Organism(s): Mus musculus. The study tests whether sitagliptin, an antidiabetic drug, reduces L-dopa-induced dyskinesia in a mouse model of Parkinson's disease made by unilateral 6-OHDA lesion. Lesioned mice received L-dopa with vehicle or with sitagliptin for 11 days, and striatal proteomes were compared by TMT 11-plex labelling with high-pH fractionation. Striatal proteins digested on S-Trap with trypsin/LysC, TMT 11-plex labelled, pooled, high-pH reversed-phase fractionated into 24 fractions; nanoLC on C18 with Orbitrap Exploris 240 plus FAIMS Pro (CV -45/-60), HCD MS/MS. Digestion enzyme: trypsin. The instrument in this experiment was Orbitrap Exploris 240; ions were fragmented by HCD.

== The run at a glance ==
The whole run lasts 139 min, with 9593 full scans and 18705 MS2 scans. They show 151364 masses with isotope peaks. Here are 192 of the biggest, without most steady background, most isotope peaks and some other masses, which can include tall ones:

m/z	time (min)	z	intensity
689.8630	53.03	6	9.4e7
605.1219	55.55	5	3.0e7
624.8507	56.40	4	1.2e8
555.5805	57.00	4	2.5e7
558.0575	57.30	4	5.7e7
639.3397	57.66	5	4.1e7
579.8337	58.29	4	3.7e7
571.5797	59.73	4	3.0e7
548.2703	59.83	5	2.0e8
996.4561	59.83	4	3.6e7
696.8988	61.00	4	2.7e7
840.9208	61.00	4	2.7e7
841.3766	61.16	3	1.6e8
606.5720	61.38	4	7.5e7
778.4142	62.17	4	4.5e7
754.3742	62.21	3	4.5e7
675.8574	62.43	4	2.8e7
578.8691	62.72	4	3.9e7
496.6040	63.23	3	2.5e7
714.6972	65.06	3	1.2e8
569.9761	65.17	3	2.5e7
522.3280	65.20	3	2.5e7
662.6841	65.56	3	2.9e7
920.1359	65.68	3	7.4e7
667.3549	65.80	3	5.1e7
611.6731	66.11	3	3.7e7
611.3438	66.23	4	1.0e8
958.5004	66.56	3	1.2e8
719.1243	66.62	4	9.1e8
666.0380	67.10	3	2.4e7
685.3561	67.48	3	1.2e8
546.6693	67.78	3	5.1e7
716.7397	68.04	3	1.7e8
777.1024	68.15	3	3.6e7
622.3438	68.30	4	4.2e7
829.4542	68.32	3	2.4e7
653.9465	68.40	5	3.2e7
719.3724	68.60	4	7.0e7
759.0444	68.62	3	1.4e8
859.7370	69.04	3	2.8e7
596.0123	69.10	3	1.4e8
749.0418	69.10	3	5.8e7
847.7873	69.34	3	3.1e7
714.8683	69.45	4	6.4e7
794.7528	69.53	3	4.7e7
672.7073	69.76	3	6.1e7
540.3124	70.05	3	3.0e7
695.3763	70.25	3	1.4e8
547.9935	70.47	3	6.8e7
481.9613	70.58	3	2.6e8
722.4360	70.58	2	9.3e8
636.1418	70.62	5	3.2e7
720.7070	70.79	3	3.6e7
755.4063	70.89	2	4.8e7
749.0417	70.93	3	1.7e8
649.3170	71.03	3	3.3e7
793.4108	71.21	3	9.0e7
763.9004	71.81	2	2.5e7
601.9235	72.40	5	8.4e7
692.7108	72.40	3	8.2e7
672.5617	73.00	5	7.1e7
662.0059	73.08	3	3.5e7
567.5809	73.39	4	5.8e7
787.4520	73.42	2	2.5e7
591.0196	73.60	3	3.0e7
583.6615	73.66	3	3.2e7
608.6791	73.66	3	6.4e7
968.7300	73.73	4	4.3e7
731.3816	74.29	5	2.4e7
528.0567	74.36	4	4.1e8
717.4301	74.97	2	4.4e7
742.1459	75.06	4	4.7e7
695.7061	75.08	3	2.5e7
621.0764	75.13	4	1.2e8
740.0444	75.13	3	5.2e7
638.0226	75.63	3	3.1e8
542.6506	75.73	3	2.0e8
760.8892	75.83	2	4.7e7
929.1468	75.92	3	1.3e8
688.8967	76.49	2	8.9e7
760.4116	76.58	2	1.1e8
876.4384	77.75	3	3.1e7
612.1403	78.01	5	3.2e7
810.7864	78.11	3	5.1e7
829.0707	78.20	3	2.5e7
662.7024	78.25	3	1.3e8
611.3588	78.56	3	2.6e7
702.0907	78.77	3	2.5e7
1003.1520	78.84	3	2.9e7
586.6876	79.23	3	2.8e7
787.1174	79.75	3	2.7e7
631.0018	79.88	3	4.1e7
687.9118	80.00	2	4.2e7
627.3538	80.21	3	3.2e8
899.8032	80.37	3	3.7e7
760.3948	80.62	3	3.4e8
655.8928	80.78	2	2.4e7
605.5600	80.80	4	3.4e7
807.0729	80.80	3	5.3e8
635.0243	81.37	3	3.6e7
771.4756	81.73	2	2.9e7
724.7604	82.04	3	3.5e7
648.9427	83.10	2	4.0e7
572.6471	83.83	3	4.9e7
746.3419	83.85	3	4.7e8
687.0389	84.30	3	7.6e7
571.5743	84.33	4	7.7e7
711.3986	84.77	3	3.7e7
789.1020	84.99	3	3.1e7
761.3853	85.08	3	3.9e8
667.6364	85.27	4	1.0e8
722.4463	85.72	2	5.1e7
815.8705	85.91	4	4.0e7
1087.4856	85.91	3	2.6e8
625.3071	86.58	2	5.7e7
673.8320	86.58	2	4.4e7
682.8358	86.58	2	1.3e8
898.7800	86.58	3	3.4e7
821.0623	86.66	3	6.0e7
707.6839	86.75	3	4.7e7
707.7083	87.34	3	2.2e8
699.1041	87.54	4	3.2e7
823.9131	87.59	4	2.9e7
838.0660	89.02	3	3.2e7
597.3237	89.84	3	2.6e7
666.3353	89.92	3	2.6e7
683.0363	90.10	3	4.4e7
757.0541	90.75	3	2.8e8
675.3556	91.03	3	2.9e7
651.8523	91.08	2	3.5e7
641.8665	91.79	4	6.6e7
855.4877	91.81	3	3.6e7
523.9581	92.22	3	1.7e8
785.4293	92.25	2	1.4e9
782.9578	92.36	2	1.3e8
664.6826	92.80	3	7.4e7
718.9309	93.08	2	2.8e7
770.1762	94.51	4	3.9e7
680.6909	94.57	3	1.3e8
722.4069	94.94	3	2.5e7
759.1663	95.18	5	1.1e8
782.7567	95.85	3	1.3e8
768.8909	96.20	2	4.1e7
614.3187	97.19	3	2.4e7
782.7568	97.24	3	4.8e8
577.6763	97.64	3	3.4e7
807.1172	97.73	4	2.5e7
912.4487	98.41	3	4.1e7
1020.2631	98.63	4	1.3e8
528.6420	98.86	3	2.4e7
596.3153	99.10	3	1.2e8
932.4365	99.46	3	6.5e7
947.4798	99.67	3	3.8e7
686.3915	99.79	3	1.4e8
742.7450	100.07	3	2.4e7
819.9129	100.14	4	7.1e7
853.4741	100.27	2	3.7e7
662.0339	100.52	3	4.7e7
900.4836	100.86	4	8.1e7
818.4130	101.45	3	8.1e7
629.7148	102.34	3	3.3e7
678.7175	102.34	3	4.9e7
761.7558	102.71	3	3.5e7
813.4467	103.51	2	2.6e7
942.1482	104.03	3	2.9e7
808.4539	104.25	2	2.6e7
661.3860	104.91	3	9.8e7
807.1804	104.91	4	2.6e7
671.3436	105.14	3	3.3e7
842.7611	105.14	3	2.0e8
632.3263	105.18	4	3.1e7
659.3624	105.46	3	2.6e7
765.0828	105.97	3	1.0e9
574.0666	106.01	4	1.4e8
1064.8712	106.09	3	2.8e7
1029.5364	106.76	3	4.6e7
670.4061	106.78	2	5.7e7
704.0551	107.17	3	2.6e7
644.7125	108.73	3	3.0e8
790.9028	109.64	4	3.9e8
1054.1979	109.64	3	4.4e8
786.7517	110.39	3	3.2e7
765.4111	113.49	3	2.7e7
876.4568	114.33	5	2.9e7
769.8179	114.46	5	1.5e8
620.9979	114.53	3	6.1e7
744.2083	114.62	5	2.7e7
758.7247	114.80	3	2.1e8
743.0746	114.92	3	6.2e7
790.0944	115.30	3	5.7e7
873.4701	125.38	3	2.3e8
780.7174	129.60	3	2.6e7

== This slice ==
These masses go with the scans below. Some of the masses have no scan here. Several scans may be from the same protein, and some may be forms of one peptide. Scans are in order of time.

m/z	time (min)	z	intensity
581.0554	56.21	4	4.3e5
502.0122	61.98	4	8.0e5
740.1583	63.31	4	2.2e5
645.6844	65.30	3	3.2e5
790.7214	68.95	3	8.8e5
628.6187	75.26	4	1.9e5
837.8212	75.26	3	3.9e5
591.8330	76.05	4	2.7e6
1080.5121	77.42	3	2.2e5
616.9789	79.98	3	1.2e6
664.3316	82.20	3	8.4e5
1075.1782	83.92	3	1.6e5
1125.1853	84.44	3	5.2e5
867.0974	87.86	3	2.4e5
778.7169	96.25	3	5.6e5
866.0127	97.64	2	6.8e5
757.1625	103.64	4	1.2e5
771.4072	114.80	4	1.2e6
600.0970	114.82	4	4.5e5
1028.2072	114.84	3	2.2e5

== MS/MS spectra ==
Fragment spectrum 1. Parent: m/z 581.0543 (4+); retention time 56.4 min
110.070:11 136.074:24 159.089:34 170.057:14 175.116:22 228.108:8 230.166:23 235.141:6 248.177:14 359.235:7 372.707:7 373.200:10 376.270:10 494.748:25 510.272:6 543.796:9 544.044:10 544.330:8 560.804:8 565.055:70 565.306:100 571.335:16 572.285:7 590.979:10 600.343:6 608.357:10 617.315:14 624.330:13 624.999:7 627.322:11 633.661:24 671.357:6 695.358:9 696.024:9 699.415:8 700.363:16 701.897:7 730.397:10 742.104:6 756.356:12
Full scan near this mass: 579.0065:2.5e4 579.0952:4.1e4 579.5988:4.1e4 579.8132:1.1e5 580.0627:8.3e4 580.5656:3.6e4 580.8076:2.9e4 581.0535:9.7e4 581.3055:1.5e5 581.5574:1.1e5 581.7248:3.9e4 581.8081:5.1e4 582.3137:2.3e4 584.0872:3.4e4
First choice: (+229.16)-EREEM(+15.99)WQK(+229.16)IEELAR
Chance of being right: 0.90
Protein: Serine/threonine-protein phosphatase 2A 56 kDa regulatory subunit (Ppp2r5d, Q7TNL5)
Matched peaks:
110.070 11 ?
136.074 24 ?
159.089 34 imm W
170.057 14 ?
175.116 22 y1
228.108 8 ?
230.166 23 cleaved tag
235.141 6 ?
248.177 14 ?
359.235 7 y3
372.707 7 ?
373.200 10 ?
376.270 10 ?
494.748 25 ?
510.272 6 ?
543.796 9 ?
544.044 10 ?
544.330 8 y7^2
560.804 8 ?
565.055 70 parent-CH4SO^4
565.306 100 parent-CH4SO^4 13C
571.335 16 ?
572.285 7 ?
590.979 10 ?
600.343 6 ?
608.357 10 y8^2
617.315 14 y5
624.330 13 ?
624.999 7 ?
627.322 11 b3-NH3
633.661 24 ?
671.357 6 ?
695.358 9 ?
696.024 9 ?
699.415 8 ?
700.363 16 ?
701.897 7 ?
730.397 10 y6
742.104 6 ?
756.356 12 b4-NH3

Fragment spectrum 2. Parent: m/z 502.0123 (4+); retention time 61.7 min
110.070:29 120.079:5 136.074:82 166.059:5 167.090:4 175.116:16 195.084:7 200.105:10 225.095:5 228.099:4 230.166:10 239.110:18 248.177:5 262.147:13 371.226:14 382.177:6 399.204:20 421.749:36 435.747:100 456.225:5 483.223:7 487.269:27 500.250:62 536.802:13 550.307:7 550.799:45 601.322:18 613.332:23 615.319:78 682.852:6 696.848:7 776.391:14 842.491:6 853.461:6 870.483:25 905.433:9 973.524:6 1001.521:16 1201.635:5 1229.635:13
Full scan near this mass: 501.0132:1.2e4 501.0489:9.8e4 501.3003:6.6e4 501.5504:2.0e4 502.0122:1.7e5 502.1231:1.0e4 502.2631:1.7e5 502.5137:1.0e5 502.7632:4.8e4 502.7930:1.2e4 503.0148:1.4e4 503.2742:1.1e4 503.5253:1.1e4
First choice: (+229.16)-RAGLNEMVEYITHSR
Chance of being right: 0.99
Protein: Serine/threonine-protein phosphatase 2A 56 kDa regulatory subunit (Ppp2r5d, Q7TNL5)
Matched peaks:
110.070 29 imm H
120.079 5 ?
136.074 82 imm Y
166.059 5 ?
167.090 4 ?
175.116 16 y1
195.084 7 ?
200.105 10 y3^2
225.095 5 int(HS)
228.099 4 ?
230.166 10 cleaved tag
239.110 18 int(TH)
248.177 5 ?
262.147 13 y2
371.226 14 b5^2
382.177 6 y3-NH3
399.204 20 y3
421.749 36 ?
435.747 100 b6^2
456.225 5 ?
483.223 7 y4-NH3
487.269 27 ?
500.250 62 y4
536.802 13 ?
550.307 7 ?
550.799 45 b8^2
601.322 18 ?
613.332 23 y5
615.319 78 b9^2
682.852 6 ?
696.848 7 b10^2
776.391 14 y6
842.491 6 a6
853.461 6 b6-NH3
870.483 25 b6
905.433 9 y7
973.524 6 a7
1001.521 16 b7
1201.635 5 a9
1229.635 13 b9

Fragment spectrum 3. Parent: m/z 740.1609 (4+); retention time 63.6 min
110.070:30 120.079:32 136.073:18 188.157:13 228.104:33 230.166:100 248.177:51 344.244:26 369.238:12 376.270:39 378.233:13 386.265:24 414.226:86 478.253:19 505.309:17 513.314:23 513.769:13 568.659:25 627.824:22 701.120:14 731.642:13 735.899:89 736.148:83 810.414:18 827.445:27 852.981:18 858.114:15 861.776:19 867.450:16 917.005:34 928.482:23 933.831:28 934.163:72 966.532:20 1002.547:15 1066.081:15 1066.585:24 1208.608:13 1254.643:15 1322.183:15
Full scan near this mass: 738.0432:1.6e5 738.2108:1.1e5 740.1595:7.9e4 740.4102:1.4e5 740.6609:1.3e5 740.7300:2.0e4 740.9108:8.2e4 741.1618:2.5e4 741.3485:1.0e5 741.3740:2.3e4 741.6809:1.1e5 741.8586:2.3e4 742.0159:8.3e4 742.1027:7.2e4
First choice: (+229.16)-RPQTDQAVEFFIRDK(+229.16)YEK(+229.16)
Chance of being right: 0.90
Protein: Stromal membrane-associated protein 1 (Smap1, Q91VZ6)
Matched peaks:
110.070 30 ?
120.079 32 imm F
136.073 18 imm Y
188.157 13 ?
228.104 33 ?
230.166 100 cleaved tag
248.177 51 ?
344.244 26 ?
369.238 12 ?
376.270 39 y1
378.233 13 ?
386.265 24 b1
414.226 86 b5^2
478.253 19 b6^2
505.309 17 y2
513.314 23 y4^2
513.769 13 b7^2
568.659 25 y9^3
627.824 22 b9^2
701.120 14 ?
731.642 13 ?
735.899 89 parent-NH3^4
736.148 83 parent-NH3^4 13C
810.414 18 b5-NH3
827.445 27 b5
852.981 18 ?
858.114 15 y17^3
861.776 19 ?
867.450 16 ?
917.005 34 y10^2
928.482 23 ?
933.831 28 ?
934.163 72 ?
966.532 20 y11^2
1002.547 15 ?
1066.081 15 y13^2
1066.585 24 y13^2 13C
1208.608 13 ?
1254.643 15 b9
1322.183 15 ?

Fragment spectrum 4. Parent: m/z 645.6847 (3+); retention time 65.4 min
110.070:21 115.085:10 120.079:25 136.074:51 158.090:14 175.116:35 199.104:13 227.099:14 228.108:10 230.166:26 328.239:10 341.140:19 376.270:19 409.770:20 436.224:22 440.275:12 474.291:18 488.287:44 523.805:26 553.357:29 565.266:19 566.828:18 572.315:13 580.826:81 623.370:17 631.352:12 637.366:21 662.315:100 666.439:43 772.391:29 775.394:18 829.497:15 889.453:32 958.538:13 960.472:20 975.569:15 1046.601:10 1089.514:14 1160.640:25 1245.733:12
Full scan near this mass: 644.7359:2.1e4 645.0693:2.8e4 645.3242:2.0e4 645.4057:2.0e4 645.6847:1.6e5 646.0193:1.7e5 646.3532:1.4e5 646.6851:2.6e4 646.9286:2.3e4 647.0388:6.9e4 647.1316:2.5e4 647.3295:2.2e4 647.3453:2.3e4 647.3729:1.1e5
First choice: (+229.16)-ARLLYEANLPENFR
Chance of being right: 0.99
Protein: Stromal membrane-associated protein 1 (Smap1, Q91VZ6)
Matched peaks:
110.070 21 ?
115.085 10 ?
120.079 25 imm F
136.074 51 imm Y
158.090 14 y1-NH3
175.116 35 y1
199.104 13 int(PE-CO)
227.099 14 int(PE)
228.108 10 ?
230.166 26 cleaved tag
328.239 10 ?
341.140 19 int(PEN)
376.270 19 ?
409.770 20 ?
436.224 22 y3
440.275 12 b2-NH3
474.291 18 ?
488.287 44 b6^2
523.805 26 b7^2
553.357 29 b3-NH3
565.266 19 y4
566.828 18 ?
572.315 13 b8-NH3^2
580.826 81 b8^2
623.370 17 ?
631.352 12 ?
637.366 21 b9^2
662.315 100 y5
666.439 43 b4-NH3
772.391 29 ?
775.394 18 y6
829.497 15 b5-NH3
889.453 32 ?
958.538 13 b6-NH3
960.472 20 y8
975.569 15 b6
1046.601 10 b7
1089.514 14 y9
1160.640 25 b8
1245.733 12 ?

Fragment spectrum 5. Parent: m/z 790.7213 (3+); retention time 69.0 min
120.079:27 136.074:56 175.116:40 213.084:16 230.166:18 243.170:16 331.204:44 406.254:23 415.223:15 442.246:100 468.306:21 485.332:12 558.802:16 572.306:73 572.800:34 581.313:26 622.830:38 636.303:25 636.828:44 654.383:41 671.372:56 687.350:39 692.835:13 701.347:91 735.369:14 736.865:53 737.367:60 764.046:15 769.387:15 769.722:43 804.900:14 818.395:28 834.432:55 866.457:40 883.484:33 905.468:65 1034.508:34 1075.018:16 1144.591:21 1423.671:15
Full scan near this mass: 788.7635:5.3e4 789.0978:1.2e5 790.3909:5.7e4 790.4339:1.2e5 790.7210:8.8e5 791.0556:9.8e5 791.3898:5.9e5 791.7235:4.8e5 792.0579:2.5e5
First choice: (+229.16)-VRWPDFNQEAYVGGTM(+15.99)VR
Chance of being right: 0.99
Protein: Polypeptide N-acetylgalactosaminyltransferase 2 (Galnt2, Q6PB93)
Matched peaks:
120.079 27 imm F
136.074 56 imm Y
175.116 40 y1
213.084 16 int(PD)
230.166 18 cleaved tag
243.170 16 b2^2
331.204 44 ?
406.254 23 ?
415.223 15 ?
442.246 100 b5^2
468.306 21 b2-NH3
485.332 12 b2
558.802 16 ?
572.306 73 y6-CH4SO
572.800 34 b7^2
581.313 26 ?
622.830 38 ?
636.303 25 y6
636.828 44 b8^2
654.383 41 b3-NH3
671.372 56 y7-CH4SO
687.350 39 ?
692.835 13 b9-NH3^2
701.347 91 b9^2
735.369 14 y7
736.865 53 b10^2
737.367 60 b10^2 13C
764.046 15 ?
769.387 15 parent-CH4SO^3
769.722 43 ?
804.900 14 ?
818.395 28 b11^2
834.432 55 y8-CH4SO
866.457 40 b5-NH3
883.484 33 b5
905.468 65 y9-CH4SO
1034.508 34 y10-CH4SO
1075.018 16 ?
1144.591 21 b7
1423.671 15 y13-CH4SO

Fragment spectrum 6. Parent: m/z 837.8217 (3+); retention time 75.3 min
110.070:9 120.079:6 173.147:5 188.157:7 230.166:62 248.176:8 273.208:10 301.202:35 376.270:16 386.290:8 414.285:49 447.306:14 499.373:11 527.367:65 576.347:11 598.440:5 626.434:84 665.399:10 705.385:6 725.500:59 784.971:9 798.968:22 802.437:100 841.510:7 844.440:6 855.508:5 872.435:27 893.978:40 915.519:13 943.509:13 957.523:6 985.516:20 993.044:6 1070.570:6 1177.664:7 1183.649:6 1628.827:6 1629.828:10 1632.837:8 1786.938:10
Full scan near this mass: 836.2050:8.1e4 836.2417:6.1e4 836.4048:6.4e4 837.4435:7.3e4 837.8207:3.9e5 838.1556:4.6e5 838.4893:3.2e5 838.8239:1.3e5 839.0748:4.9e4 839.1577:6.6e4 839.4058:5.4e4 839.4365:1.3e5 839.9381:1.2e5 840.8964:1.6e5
First choice: (+229.16)-ALIVVPC(+57.02)AEGK(+229.16)IPEEAK(+229.16)
Chance of being right: 0.99
Protein: Isoform 2 of Splicing regulatory glutamine/lysine-rich protein 1 (Srek1, Q8BZX4-2)
Matched peaks:
110.070 9 ?
120.079 6 ?
173.147 5 ?
188.157 7 ?
230.166 62 cleaved tag
248.176 8 ?
273.208 10 a1
301.202 35 b1
376.270 16 y1
386.290 8 a2
414.285 49 b2
447.306 14 y2
499.373 11 a3
527.367 65 b3
576.347 11 y3
598.440 5 a4
626.434 84 b4
665.399 10 y8^2
705.385 6 y4
725.500 59 b5
784.971 9 ?
798.968 22 b11^2
802.437 100 y5
841.510 7 ?
844.440 6 ?
855.508 5 b12^2
872.435 27 int(PC(+57.02)AEGK(+229.16))
893.978 40 y12^2
915.519 13 y6
943.509 13 y13^2
957.523 6 ?
985.516 20 ?
993.044 6 y14^2
1070.570 6 ?
1177.664 7 ?
1183.649 6 ?
1628.827 6 ?
1629.828 10 ?
1632.837 8 ?
1786.938 10 y12

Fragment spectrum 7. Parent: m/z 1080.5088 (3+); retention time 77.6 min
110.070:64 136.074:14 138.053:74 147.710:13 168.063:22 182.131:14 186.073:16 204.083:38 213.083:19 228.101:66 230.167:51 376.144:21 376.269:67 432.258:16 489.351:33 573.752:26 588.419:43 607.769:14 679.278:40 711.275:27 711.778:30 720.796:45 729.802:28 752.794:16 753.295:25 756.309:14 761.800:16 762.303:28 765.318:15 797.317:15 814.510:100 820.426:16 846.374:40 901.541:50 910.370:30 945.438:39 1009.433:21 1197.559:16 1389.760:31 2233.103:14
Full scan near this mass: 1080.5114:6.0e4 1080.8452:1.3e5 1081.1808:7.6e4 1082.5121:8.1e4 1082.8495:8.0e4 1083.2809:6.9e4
First choice: (+229.16)-M(+15.99)DETGMVHC(+57.02)DTAVGTPDYISPEVLK(+229.16)
Chance of being right: 0.75
Next best: (+229.16)-MDETGM(+15.99)VHC(+57.02)DTAVGTPDYISPEVLK(+229.16) (confidence 0.15)
The doubt is over which residue is modified.
Protein: Rho-associated protein kinase 2 (Rock2, P70336)
Matched peaks (top candidate):
110.070 64 imm H
136.074 14 imm Y
138.053 74 ?
147.710 13 ?
168.063 22 ?
182.131 14 ?
186.073 16 ?
204.083 38 ?
213.083 19 int(PD)
228.101 66 ?
230.167 51 cleaved tag
376.144 21 int(PDY)
376.269 67 y1
432.258 16 ?
489.351 33 y2
573.752 26 b8^2
588.419 43 y3
607.769 14 ?
679.278 40 ?
711.275 27 b10^2
711.778 30 b10^2 13C
720.796 45 ?
729.802 28 ?
752.794 16 b11-H2O^2
753.295 25 b11-H2O^2 13C
756.309 14 ?
761.800 16 b11^2
762.303 28 b11^2 13C
765.318 15 ?
797.317 15 b12^2
814.510 100 y5
820.426 16 ?
846.374 40 b6-CH4SO
901.541 50 y6
910.370 30 b6
945.438 39 b7-CH4SO
1009.433 21 b7
1197.559 16 ?
1389.760 31 y10
2233.103 14 ?

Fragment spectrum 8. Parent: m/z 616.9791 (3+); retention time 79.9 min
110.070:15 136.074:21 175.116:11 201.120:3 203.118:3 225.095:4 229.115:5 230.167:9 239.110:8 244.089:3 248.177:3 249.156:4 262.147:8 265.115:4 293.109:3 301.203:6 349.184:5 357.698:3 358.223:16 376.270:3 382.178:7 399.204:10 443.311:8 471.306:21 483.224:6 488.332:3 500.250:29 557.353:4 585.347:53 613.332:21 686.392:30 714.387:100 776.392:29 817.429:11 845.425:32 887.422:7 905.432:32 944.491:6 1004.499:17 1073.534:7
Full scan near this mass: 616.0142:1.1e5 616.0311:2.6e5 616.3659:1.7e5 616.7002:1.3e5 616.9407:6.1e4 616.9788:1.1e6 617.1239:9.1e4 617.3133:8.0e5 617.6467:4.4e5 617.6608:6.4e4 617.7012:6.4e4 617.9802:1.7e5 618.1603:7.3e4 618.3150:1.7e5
Relative to scan 2, this peptide measures about 156.10 Da lighter. Shared peaks include that scan's y1, y2, y3, y4, y5, y6 and y7. Shifted by that mass: scan 2's b6 to 714.387 (b5 here), b7 to 845.425 (b6 here), b9 to 1073.534 (b8 here).
First choice: (+229.16)-AGLNEMVEYITHSR
Chance of being right: 0.99
Protein: Serine/threonine-protein phosphatase 2A 56 kDa regulatory subunit (Ppp2r5d, Q7TNL5)
Matched peaks:
110.070 15 imm H
136.074 21 imm Y
175.116 11 y1
201.120 3 int(VE-CO)
203.118 3 ?
225.095 4 int(HS)
229.115 5 int(VE)
230.167 9 cleaved tag
239.110 8 int(TH)
244.089 3 int(NE)
248.177 3 ?
249.156 4 ?
262.147 8 y2
265.115 4 int(EY-CO)
293.109 3 int(EY)
301.203 6 b1
349.184 5 ?
357.698 3 ?
358.223 16 b2
376.270 3 ?
382.178 7 y3-NH3
399.204 10 y3
443.311 8 a3
471.306 21 b3
483.224 6 y4-NH3
488.332 3 ?
500.250 29 y4
557.353 4 a4
585.347 53 b4
613.332 21 y5
686.392 30 a5
714.387 100 b5
776.392 29 y6
817.429 11 a6
845.425 32 b6
887.422 7 y7-H2O
905.432 32 y7
944.491 6 b7
1004.499 17 y8
1073.534 7 b8

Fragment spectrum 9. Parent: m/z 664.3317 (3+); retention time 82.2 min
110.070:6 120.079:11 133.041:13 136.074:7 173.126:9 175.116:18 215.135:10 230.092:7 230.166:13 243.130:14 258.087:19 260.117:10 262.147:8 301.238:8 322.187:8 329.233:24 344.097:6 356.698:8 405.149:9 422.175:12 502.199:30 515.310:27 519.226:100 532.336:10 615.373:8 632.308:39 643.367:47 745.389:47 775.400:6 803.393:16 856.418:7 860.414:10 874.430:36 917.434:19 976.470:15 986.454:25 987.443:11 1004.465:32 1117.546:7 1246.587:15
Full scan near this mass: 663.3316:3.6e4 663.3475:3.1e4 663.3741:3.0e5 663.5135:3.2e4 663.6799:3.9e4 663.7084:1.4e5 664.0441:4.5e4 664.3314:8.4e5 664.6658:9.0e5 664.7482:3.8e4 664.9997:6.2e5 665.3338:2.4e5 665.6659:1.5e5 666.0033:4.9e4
First choice: (+229.16)-VWQC(+57.02)GGSLEIIPC(+57.02)SR
Chance of being right: 0.99
Protein: Polypeptide N-acetylgalactosaminyltransferase 2 (Galnt2, Q6PB93)
Matched peaks:
110.070 6 ?
120.079 11 ?
133.041 13 imm C(cam)
136.074 7 ?
173.126 9 ?
175.116 18 y1
215.135 10 int(LE-CO)
230.092 7 int(PC(+57.02)-CO)
230.166 13 cleaved tag
243.130 14 int(LE)
258.087 19 int(PC(+57.02))
260.117 10 y4^2
262.147 8 y2
301.238 8 a1
322.187 8 ?
329.233 24 b1
344.097 6 ?
356.698 8 ?
405.149 9 y3-NH3
422.175 12 y3
502.199 30 y4-NH3
515.310 27 b2
519.226 100 y4
532.336 10 ?
615.373 8 a3
632.308 39 y5
643.367 47 b3
745.389 47 y6
775.400 6 a4
803.393 16 b4
856.418 7 y7-H2O
860.414 10 b5
874.430 36 y7
917.434 19 b6
976.470 15 a7
986.454 25 b7-H2O
987.443 11 b7-NH3
1004.465 32 b7
1117.546 7 b8
1246.587 15 b9

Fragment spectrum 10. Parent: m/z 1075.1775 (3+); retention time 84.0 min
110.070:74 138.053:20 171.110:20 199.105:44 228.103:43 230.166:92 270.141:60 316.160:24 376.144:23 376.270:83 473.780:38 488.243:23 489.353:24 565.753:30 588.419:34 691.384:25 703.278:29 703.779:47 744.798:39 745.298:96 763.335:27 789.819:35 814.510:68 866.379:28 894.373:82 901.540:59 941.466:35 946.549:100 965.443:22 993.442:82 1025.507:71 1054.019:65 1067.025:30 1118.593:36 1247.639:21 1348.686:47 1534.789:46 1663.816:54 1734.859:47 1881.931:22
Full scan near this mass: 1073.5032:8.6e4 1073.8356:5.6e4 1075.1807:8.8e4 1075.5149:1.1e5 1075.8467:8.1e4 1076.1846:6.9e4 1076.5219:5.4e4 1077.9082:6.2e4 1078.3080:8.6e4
First choice: (+229.16)-MDETGMVHC(+57.02)DTAVGTPDYISPEVLK(+229.16)
Chance of being right: 0.90
Protein: Rho-associated protein kinase 2 (Rock2, P70336)
Matched peaks:
110.070 74 imm H
138.053 20 ?
171.110 20 ?
199.105 44 ?
228.103 43 ?
230.166 92 cleaved tag
270.141 60 ?
316.160 24 ?
376.144 23 int(PDY)
376.270 83 y1
473.780 38 ?
488.243 23 ?
489.353 24 y2
565.753 30 b8^2
588.419 34 y3
691.384 25 ?
703.278 29 b10^2
703.779 47 b10^2 13C
744.798 39 b11-H2O^2
745.298 96 ?
763.335 27 b5
789.819 35 ?
814.510 68 y5
866.379 28 a6
894.373 82 b6
901.540 59 y6
941.466 35 ?
946.549 100 ?
965.443 22 a7
993.442 82 b7
1025.507 71 ?
1054.019 65 ?
1067.025 30 ?
1118.593 36 ?
1247.639 21 ?
1348.686 47 ?
1534.789 46 ?
1663.816 54 ?
1734.859 47 ?
1881.931 22 ?

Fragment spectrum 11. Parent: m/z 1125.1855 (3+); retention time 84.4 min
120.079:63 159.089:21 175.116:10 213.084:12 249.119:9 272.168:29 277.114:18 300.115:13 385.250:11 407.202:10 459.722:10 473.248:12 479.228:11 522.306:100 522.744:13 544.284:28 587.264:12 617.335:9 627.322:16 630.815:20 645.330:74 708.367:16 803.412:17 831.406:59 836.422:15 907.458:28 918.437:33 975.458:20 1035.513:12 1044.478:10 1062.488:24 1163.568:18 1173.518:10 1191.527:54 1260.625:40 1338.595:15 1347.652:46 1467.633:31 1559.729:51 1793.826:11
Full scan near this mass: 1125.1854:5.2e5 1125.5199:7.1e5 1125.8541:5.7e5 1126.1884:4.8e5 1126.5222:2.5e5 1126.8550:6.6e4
First choice: (+229.16)-GGEATWSGSEFEISFPDSPGAQAQADHLPR
Chance of being right: 0.99
Protein: Golgi reassembly-stacking protein 1 (Gorasp1, Q91X51)
Matched peaks:
120.079 63 imm F
159.089 21 imm W
175.116 10 y1
213.084 12 int(PD)
249.119 9 int(EF-CO)
272.168 29 y2
277.114 18 int(EF)
300.115 13 int(PDS)
385.250 11 y3
407.202 10 ?
459.722 10 ?
473.248 12 b3
479.228 11 ?
522.306 100 y4
522.744 13 ?
544.284 28 b4
587.264 12 ?
617.335 9 a5
627.322 16 b5-H2O
630.815 20 y12^2
645.330 74 b5
708.367 16 y6
803.412 17 a6
831.406 59 b6
836.422 15 y7
907.458 28 y8
918.437 33 b7
975.458 20 b8
1035.513 12 y9
1044.478 10 b9-H2O
1062.488 24 b9
1163.568 18 y11
1173.518 10 b10-H2O
1191.527 54 b10
1260.625 40 y12
1338.595 15 b11
1347.652 46 y13
1467.633 31 b12
1559.729 51 y15
1793.826 11 y17

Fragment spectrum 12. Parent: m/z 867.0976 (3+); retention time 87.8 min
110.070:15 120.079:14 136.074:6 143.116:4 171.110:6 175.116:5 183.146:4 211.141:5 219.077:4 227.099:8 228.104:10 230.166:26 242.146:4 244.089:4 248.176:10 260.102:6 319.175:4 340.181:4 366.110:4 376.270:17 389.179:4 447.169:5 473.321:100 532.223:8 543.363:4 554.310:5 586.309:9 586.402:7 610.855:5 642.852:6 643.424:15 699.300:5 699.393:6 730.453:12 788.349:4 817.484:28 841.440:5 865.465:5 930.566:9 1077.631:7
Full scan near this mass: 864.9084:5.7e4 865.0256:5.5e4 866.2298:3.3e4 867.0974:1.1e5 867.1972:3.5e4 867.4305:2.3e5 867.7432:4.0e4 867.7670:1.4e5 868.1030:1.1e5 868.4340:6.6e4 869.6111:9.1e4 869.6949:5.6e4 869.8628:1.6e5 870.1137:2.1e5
First choice: unknown

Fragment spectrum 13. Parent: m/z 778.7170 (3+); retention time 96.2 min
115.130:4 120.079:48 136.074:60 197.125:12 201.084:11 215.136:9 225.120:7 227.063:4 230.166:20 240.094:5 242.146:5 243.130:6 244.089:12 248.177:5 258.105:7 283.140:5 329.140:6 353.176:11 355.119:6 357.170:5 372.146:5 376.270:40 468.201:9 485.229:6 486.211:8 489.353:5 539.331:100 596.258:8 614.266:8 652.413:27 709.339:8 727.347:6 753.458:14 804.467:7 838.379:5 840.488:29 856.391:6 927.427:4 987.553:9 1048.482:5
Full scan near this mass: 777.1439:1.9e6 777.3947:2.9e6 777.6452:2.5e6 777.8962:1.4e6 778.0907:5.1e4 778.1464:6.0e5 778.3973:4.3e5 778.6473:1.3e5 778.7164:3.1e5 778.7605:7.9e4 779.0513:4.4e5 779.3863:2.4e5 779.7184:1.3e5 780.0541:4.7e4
First choice: ELQDQLEAEQYFSTLYK(+229.16)
Chance of being right: 0.99
Protein: Rho-associated protein kinase 2 (Rock2, P70336) (or a close relative)
Matched peaks:
115.130 4 ?
120.079 48 imm F
136.074 60 imm Y
197.125 12 ?
201.084 11 int(EA)
215.136 9 a2
225.120 7 b2-H2O
227.063 4 ?
230.166 20 cleaved tag
240.094 5 int(EQ-H2O)
242.146 5 int(LQ)
243.130 6 b2
244.089 12 int(QD)
248.177 5 ?
258.105 7 int(EQ)
283.140 5 ?
329.140 6 int(AEQ)
353.176 11 b3-H2O
355.119 6 ?
357.170 5 int(LQD)
372.146 5 int(QDQ)
376.270 40 y1
468.201 9 b4-H2O
485.229 6 int(LQDQ)
486.211 8 b4
489.353 5 ?
539.331 100 y2
596.258 8 b5-H2O
614.266 8 b5
652.413 27 y3
709.339 8 b6-H2O
727.347 6 b6
753.458 14 y4
804.467 7 ?
838.379 5 b7-H2O
840.488 29 y5
856.391 6 b7
927.427 4 b8
987.553 9 y6
1048.482 5 ?

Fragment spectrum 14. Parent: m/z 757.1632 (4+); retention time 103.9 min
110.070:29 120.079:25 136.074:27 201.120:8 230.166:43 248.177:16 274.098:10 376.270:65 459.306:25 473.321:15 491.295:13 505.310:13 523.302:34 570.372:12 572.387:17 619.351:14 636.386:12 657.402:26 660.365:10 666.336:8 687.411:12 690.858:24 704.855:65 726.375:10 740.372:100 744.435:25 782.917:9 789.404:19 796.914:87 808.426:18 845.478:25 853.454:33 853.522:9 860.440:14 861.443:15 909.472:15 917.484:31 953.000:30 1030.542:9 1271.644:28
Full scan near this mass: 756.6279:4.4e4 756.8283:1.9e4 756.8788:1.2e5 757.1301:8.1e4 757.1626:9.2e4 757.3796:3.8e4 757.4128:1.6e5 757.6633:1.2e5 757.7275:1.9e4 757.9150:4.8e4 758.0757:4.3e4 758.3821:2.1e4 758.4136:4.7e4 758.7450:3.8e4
First choice: (+229.16)-VLQSPVSSEDHAILQAVLTGDLM(+15.99)K(+229.16)
Chance of being right: 0.99
Protein: Diacylglycerol kinase iota (Dgki, D3YWQ0)
Matched peaks:
110.070 29 imm H
120.079 25 ?
136.074 27 ?
201.120 8 ?
230.166 43 cleaved tag
248.177 16 ?
274.098 10 int(TGD)
376.270 65 y1
459.306 25 y2-CH4SO
473.321 15 ?
491.295 13 ?
505.310 13 ?
523.302 34 y2
570.372 12 b3
572.387 17 y3-CH4SO
619.351 14 ?
636.386 12 y3
657.402 26 b4
660.365 10 ?
666.336 8 ?
687.411 12 y4-CH4SO
690.858 24 ?
704.855 65 b11^2
726.375 10 ?
740.372 100 b12^2
744.435 25 y5-CH4SO
782.917 9 ?
789.404 19 ?
796.914 87 b13^2
808.426 18 y5
845.478 25 y6-CH4SO
853.454 33 b14^2
853.522 9 b6
860.440 14 ?
861.443 15 ?
909.472 15 y6
917.484 31 b15^2
953.000 30 b16^2
1030.542 9 ?
1271.644 28 b10

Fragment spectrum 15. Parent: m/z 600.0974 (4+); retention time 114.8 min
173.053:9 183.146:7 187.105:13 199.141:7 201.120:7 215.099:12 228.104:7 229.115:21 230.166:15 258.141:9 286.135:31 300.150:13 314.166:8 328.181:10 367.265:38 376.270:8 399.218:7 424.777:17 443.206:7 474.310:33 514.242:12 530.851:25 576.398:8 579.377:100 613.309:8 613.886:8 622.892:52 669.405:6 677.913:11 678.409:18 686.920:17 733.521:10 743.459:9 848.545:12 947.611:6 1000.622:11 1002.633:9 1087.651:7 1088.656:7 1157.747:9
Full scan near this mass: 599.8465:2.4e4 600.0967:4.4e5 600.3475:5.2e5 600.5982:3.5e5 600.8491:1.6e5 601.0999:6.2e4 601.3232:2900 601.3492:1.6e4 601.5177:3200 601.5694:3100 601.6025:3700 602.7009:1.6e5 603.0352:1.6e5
First choice: not identified

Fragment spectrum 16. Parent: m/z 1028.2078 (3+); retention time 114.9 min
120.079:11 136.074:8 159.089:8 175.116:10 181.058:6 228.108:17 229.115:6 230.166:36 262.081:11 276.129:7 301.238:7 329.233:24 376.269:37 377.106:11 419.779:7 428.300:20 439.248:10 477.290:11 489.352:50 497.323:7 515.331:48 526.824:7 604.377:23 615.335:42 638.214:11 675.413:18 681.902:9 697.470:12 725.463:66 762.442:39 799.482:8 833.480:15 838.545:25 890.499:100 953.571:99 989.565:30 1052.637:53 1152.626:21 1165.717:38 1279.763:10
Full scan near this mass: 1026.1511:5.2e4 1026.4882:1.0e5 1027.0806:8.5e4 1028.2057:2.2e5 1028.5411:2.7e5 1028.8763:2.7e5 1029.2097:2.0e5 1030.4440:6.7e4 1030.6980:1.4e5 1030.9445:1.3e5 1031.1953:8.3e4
First choice: (+229.16)-VVSPIIDVINM(+15.99)DNFQYVGASADLK(+229.16)
Chance of being right: 0.99
Protein: Polypeptide N-acetylgalactosaminyltransferase 2 (Galnt2, Q6PB93)
Matched peaks:
120.079 11 imm F
136.074 8 imm Y
159.089 8 ?
175.116 10 ?
181.058 6 ?
228.108 17 ?
229.115 6 int(ID)
230.166 36 cleaved tag
262.081 11 int(NM(+15.99))
276.129 7 int(FQ)
301.238 7 a1
329.233 24 b1
376.269 37 y1
377.106 11 int(NM(+15.99)D)
419.779 7 ?
428.300 20 b2
439.248 10 int(PIID)
477.290 11 ?
489.352 50 y2
497.323 7 b3-H2O
515.331 48 b3
526.824 7 ?
604.377 23 y3
615.335 42 ?
638.214 11 ?
675.413 18 y4
681.902 9 ?
697.470 12 a5
725.463 66 b5
762.442 39 y5
799.482 8 ?
833.480 15 y6
838.545 25 b6
890.499 100 y7
953.571 99 b7
989.565 30 y8
1052.637 53 b8
1152.626 21 y9
1165.717 38 b9
1279.763 10 b10

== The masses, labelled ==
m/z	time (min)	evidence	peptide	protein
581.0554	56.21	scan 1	(+229.16)-EREEM(+15.99)WQK(+229.16)IEELAR	Ppp2r5d
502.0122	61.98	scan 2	(+229.16)-RAGLNEMVEYITHSR	Ppp2r5d
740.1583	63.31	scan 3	(+229.16)-RPQTDQAVEFFIRDK(+229.16)YEK(+229.16)	Smap1
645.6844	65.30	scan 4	(+229.16)-ARLLYEANLPENFR	Smap1
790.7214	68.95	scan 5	(+229.16)-VRWPDFNQEAYVGGTM(+15.99)VR	Galnt2
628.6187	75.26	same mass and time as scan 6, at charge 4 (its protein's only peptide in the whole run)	(+229.16)-ALIVVPC(+57.02)AEGK(+229.16)IPEEAK(+229.16)	Srek1 (rests on one peptide)
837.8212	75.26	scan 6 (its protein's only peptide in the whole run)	(+229.16)-ALIVVPC(+57.02)AEGK(+229.16)IPEEAK(+229.16)	Srek1 (rests on one peptide)
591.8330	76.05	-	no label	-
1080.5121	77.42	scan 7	(+229.16)-M(+15.99)DETGMVHC(+57.02)DTAVGTPDYISPEVLK(+229.16) (site uncertain)	Rock2
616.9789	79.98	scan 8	(+229.16)-AGLNEMVEYITHSR	Ppp2r5d
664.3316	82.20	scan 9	(+229.16)-VWQC(+57.02)GGSLEIIPC(+57.02)SR	Galnt2
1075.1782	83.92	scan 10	(+229.16)-MDETGMVHC(+57.02)DTAVGTPDYISPEVLK(+229.16)	Rock2
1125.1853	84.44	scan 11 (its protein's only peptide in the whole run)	(+229.16)-GGEATWSGSEFEISFPDSPGAQAQADHLPR	Gorasp1 (rests on one peptide)
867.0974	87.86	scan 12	no label	-
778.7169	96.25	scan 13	ELQDQLEAEQYFSTLYK(+229.16)	Rock2 (or a close relative)
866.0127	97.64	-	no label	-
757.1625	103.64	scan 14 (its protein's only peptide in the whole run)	(+229.16)-VLQSPVSSEDHAILQAVLTGDLM(+15.99)K(+229.16)	Dgki (rests on one peptide)
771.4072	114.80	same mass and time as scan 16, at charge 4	(+229.16)-VVSPIIDVINM(+15.99)DNFQYVGASADLK(+229.16)	Galnt2
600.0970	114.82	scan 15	no label	-
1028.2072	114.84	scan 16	(+229.16)-VVSPIIDVINM(+15.99)DNFQYVGASADLK(+229.16)	Galnt2

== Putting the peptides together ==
- Scans 1, 2 and 8: 3 peptides of Serine/threonine-protein phosphatase 2A 56 kDa regulatory subunit (Ppp2r5d, Q7TNL5). These scans cover residues 139-153 and 494-507 of its 595 residues.
- Scans 3 and 4: 2 peptides of Stromal membrane-associated protein 1 (Smap1, Q91VZ6). These scans cover residues 94-125 of its 440 residues.
- Scans 5, 9 and 16: 3 peptides of Polypeptide N-acetylgalactosaminyltransferase 2 (Galnt2, Q6PB93). These scans cover residues 75-92, 247-270 and 341-355 of its 570 residues.
- Scans 7, 10 and 13: 2 peptides of Rho-associated protein kinase 2 (Rock2, P70336). These scans cover residues 239-263 and 861-877 of its 1388 residues. 1 of the peptides could also come from a close relative.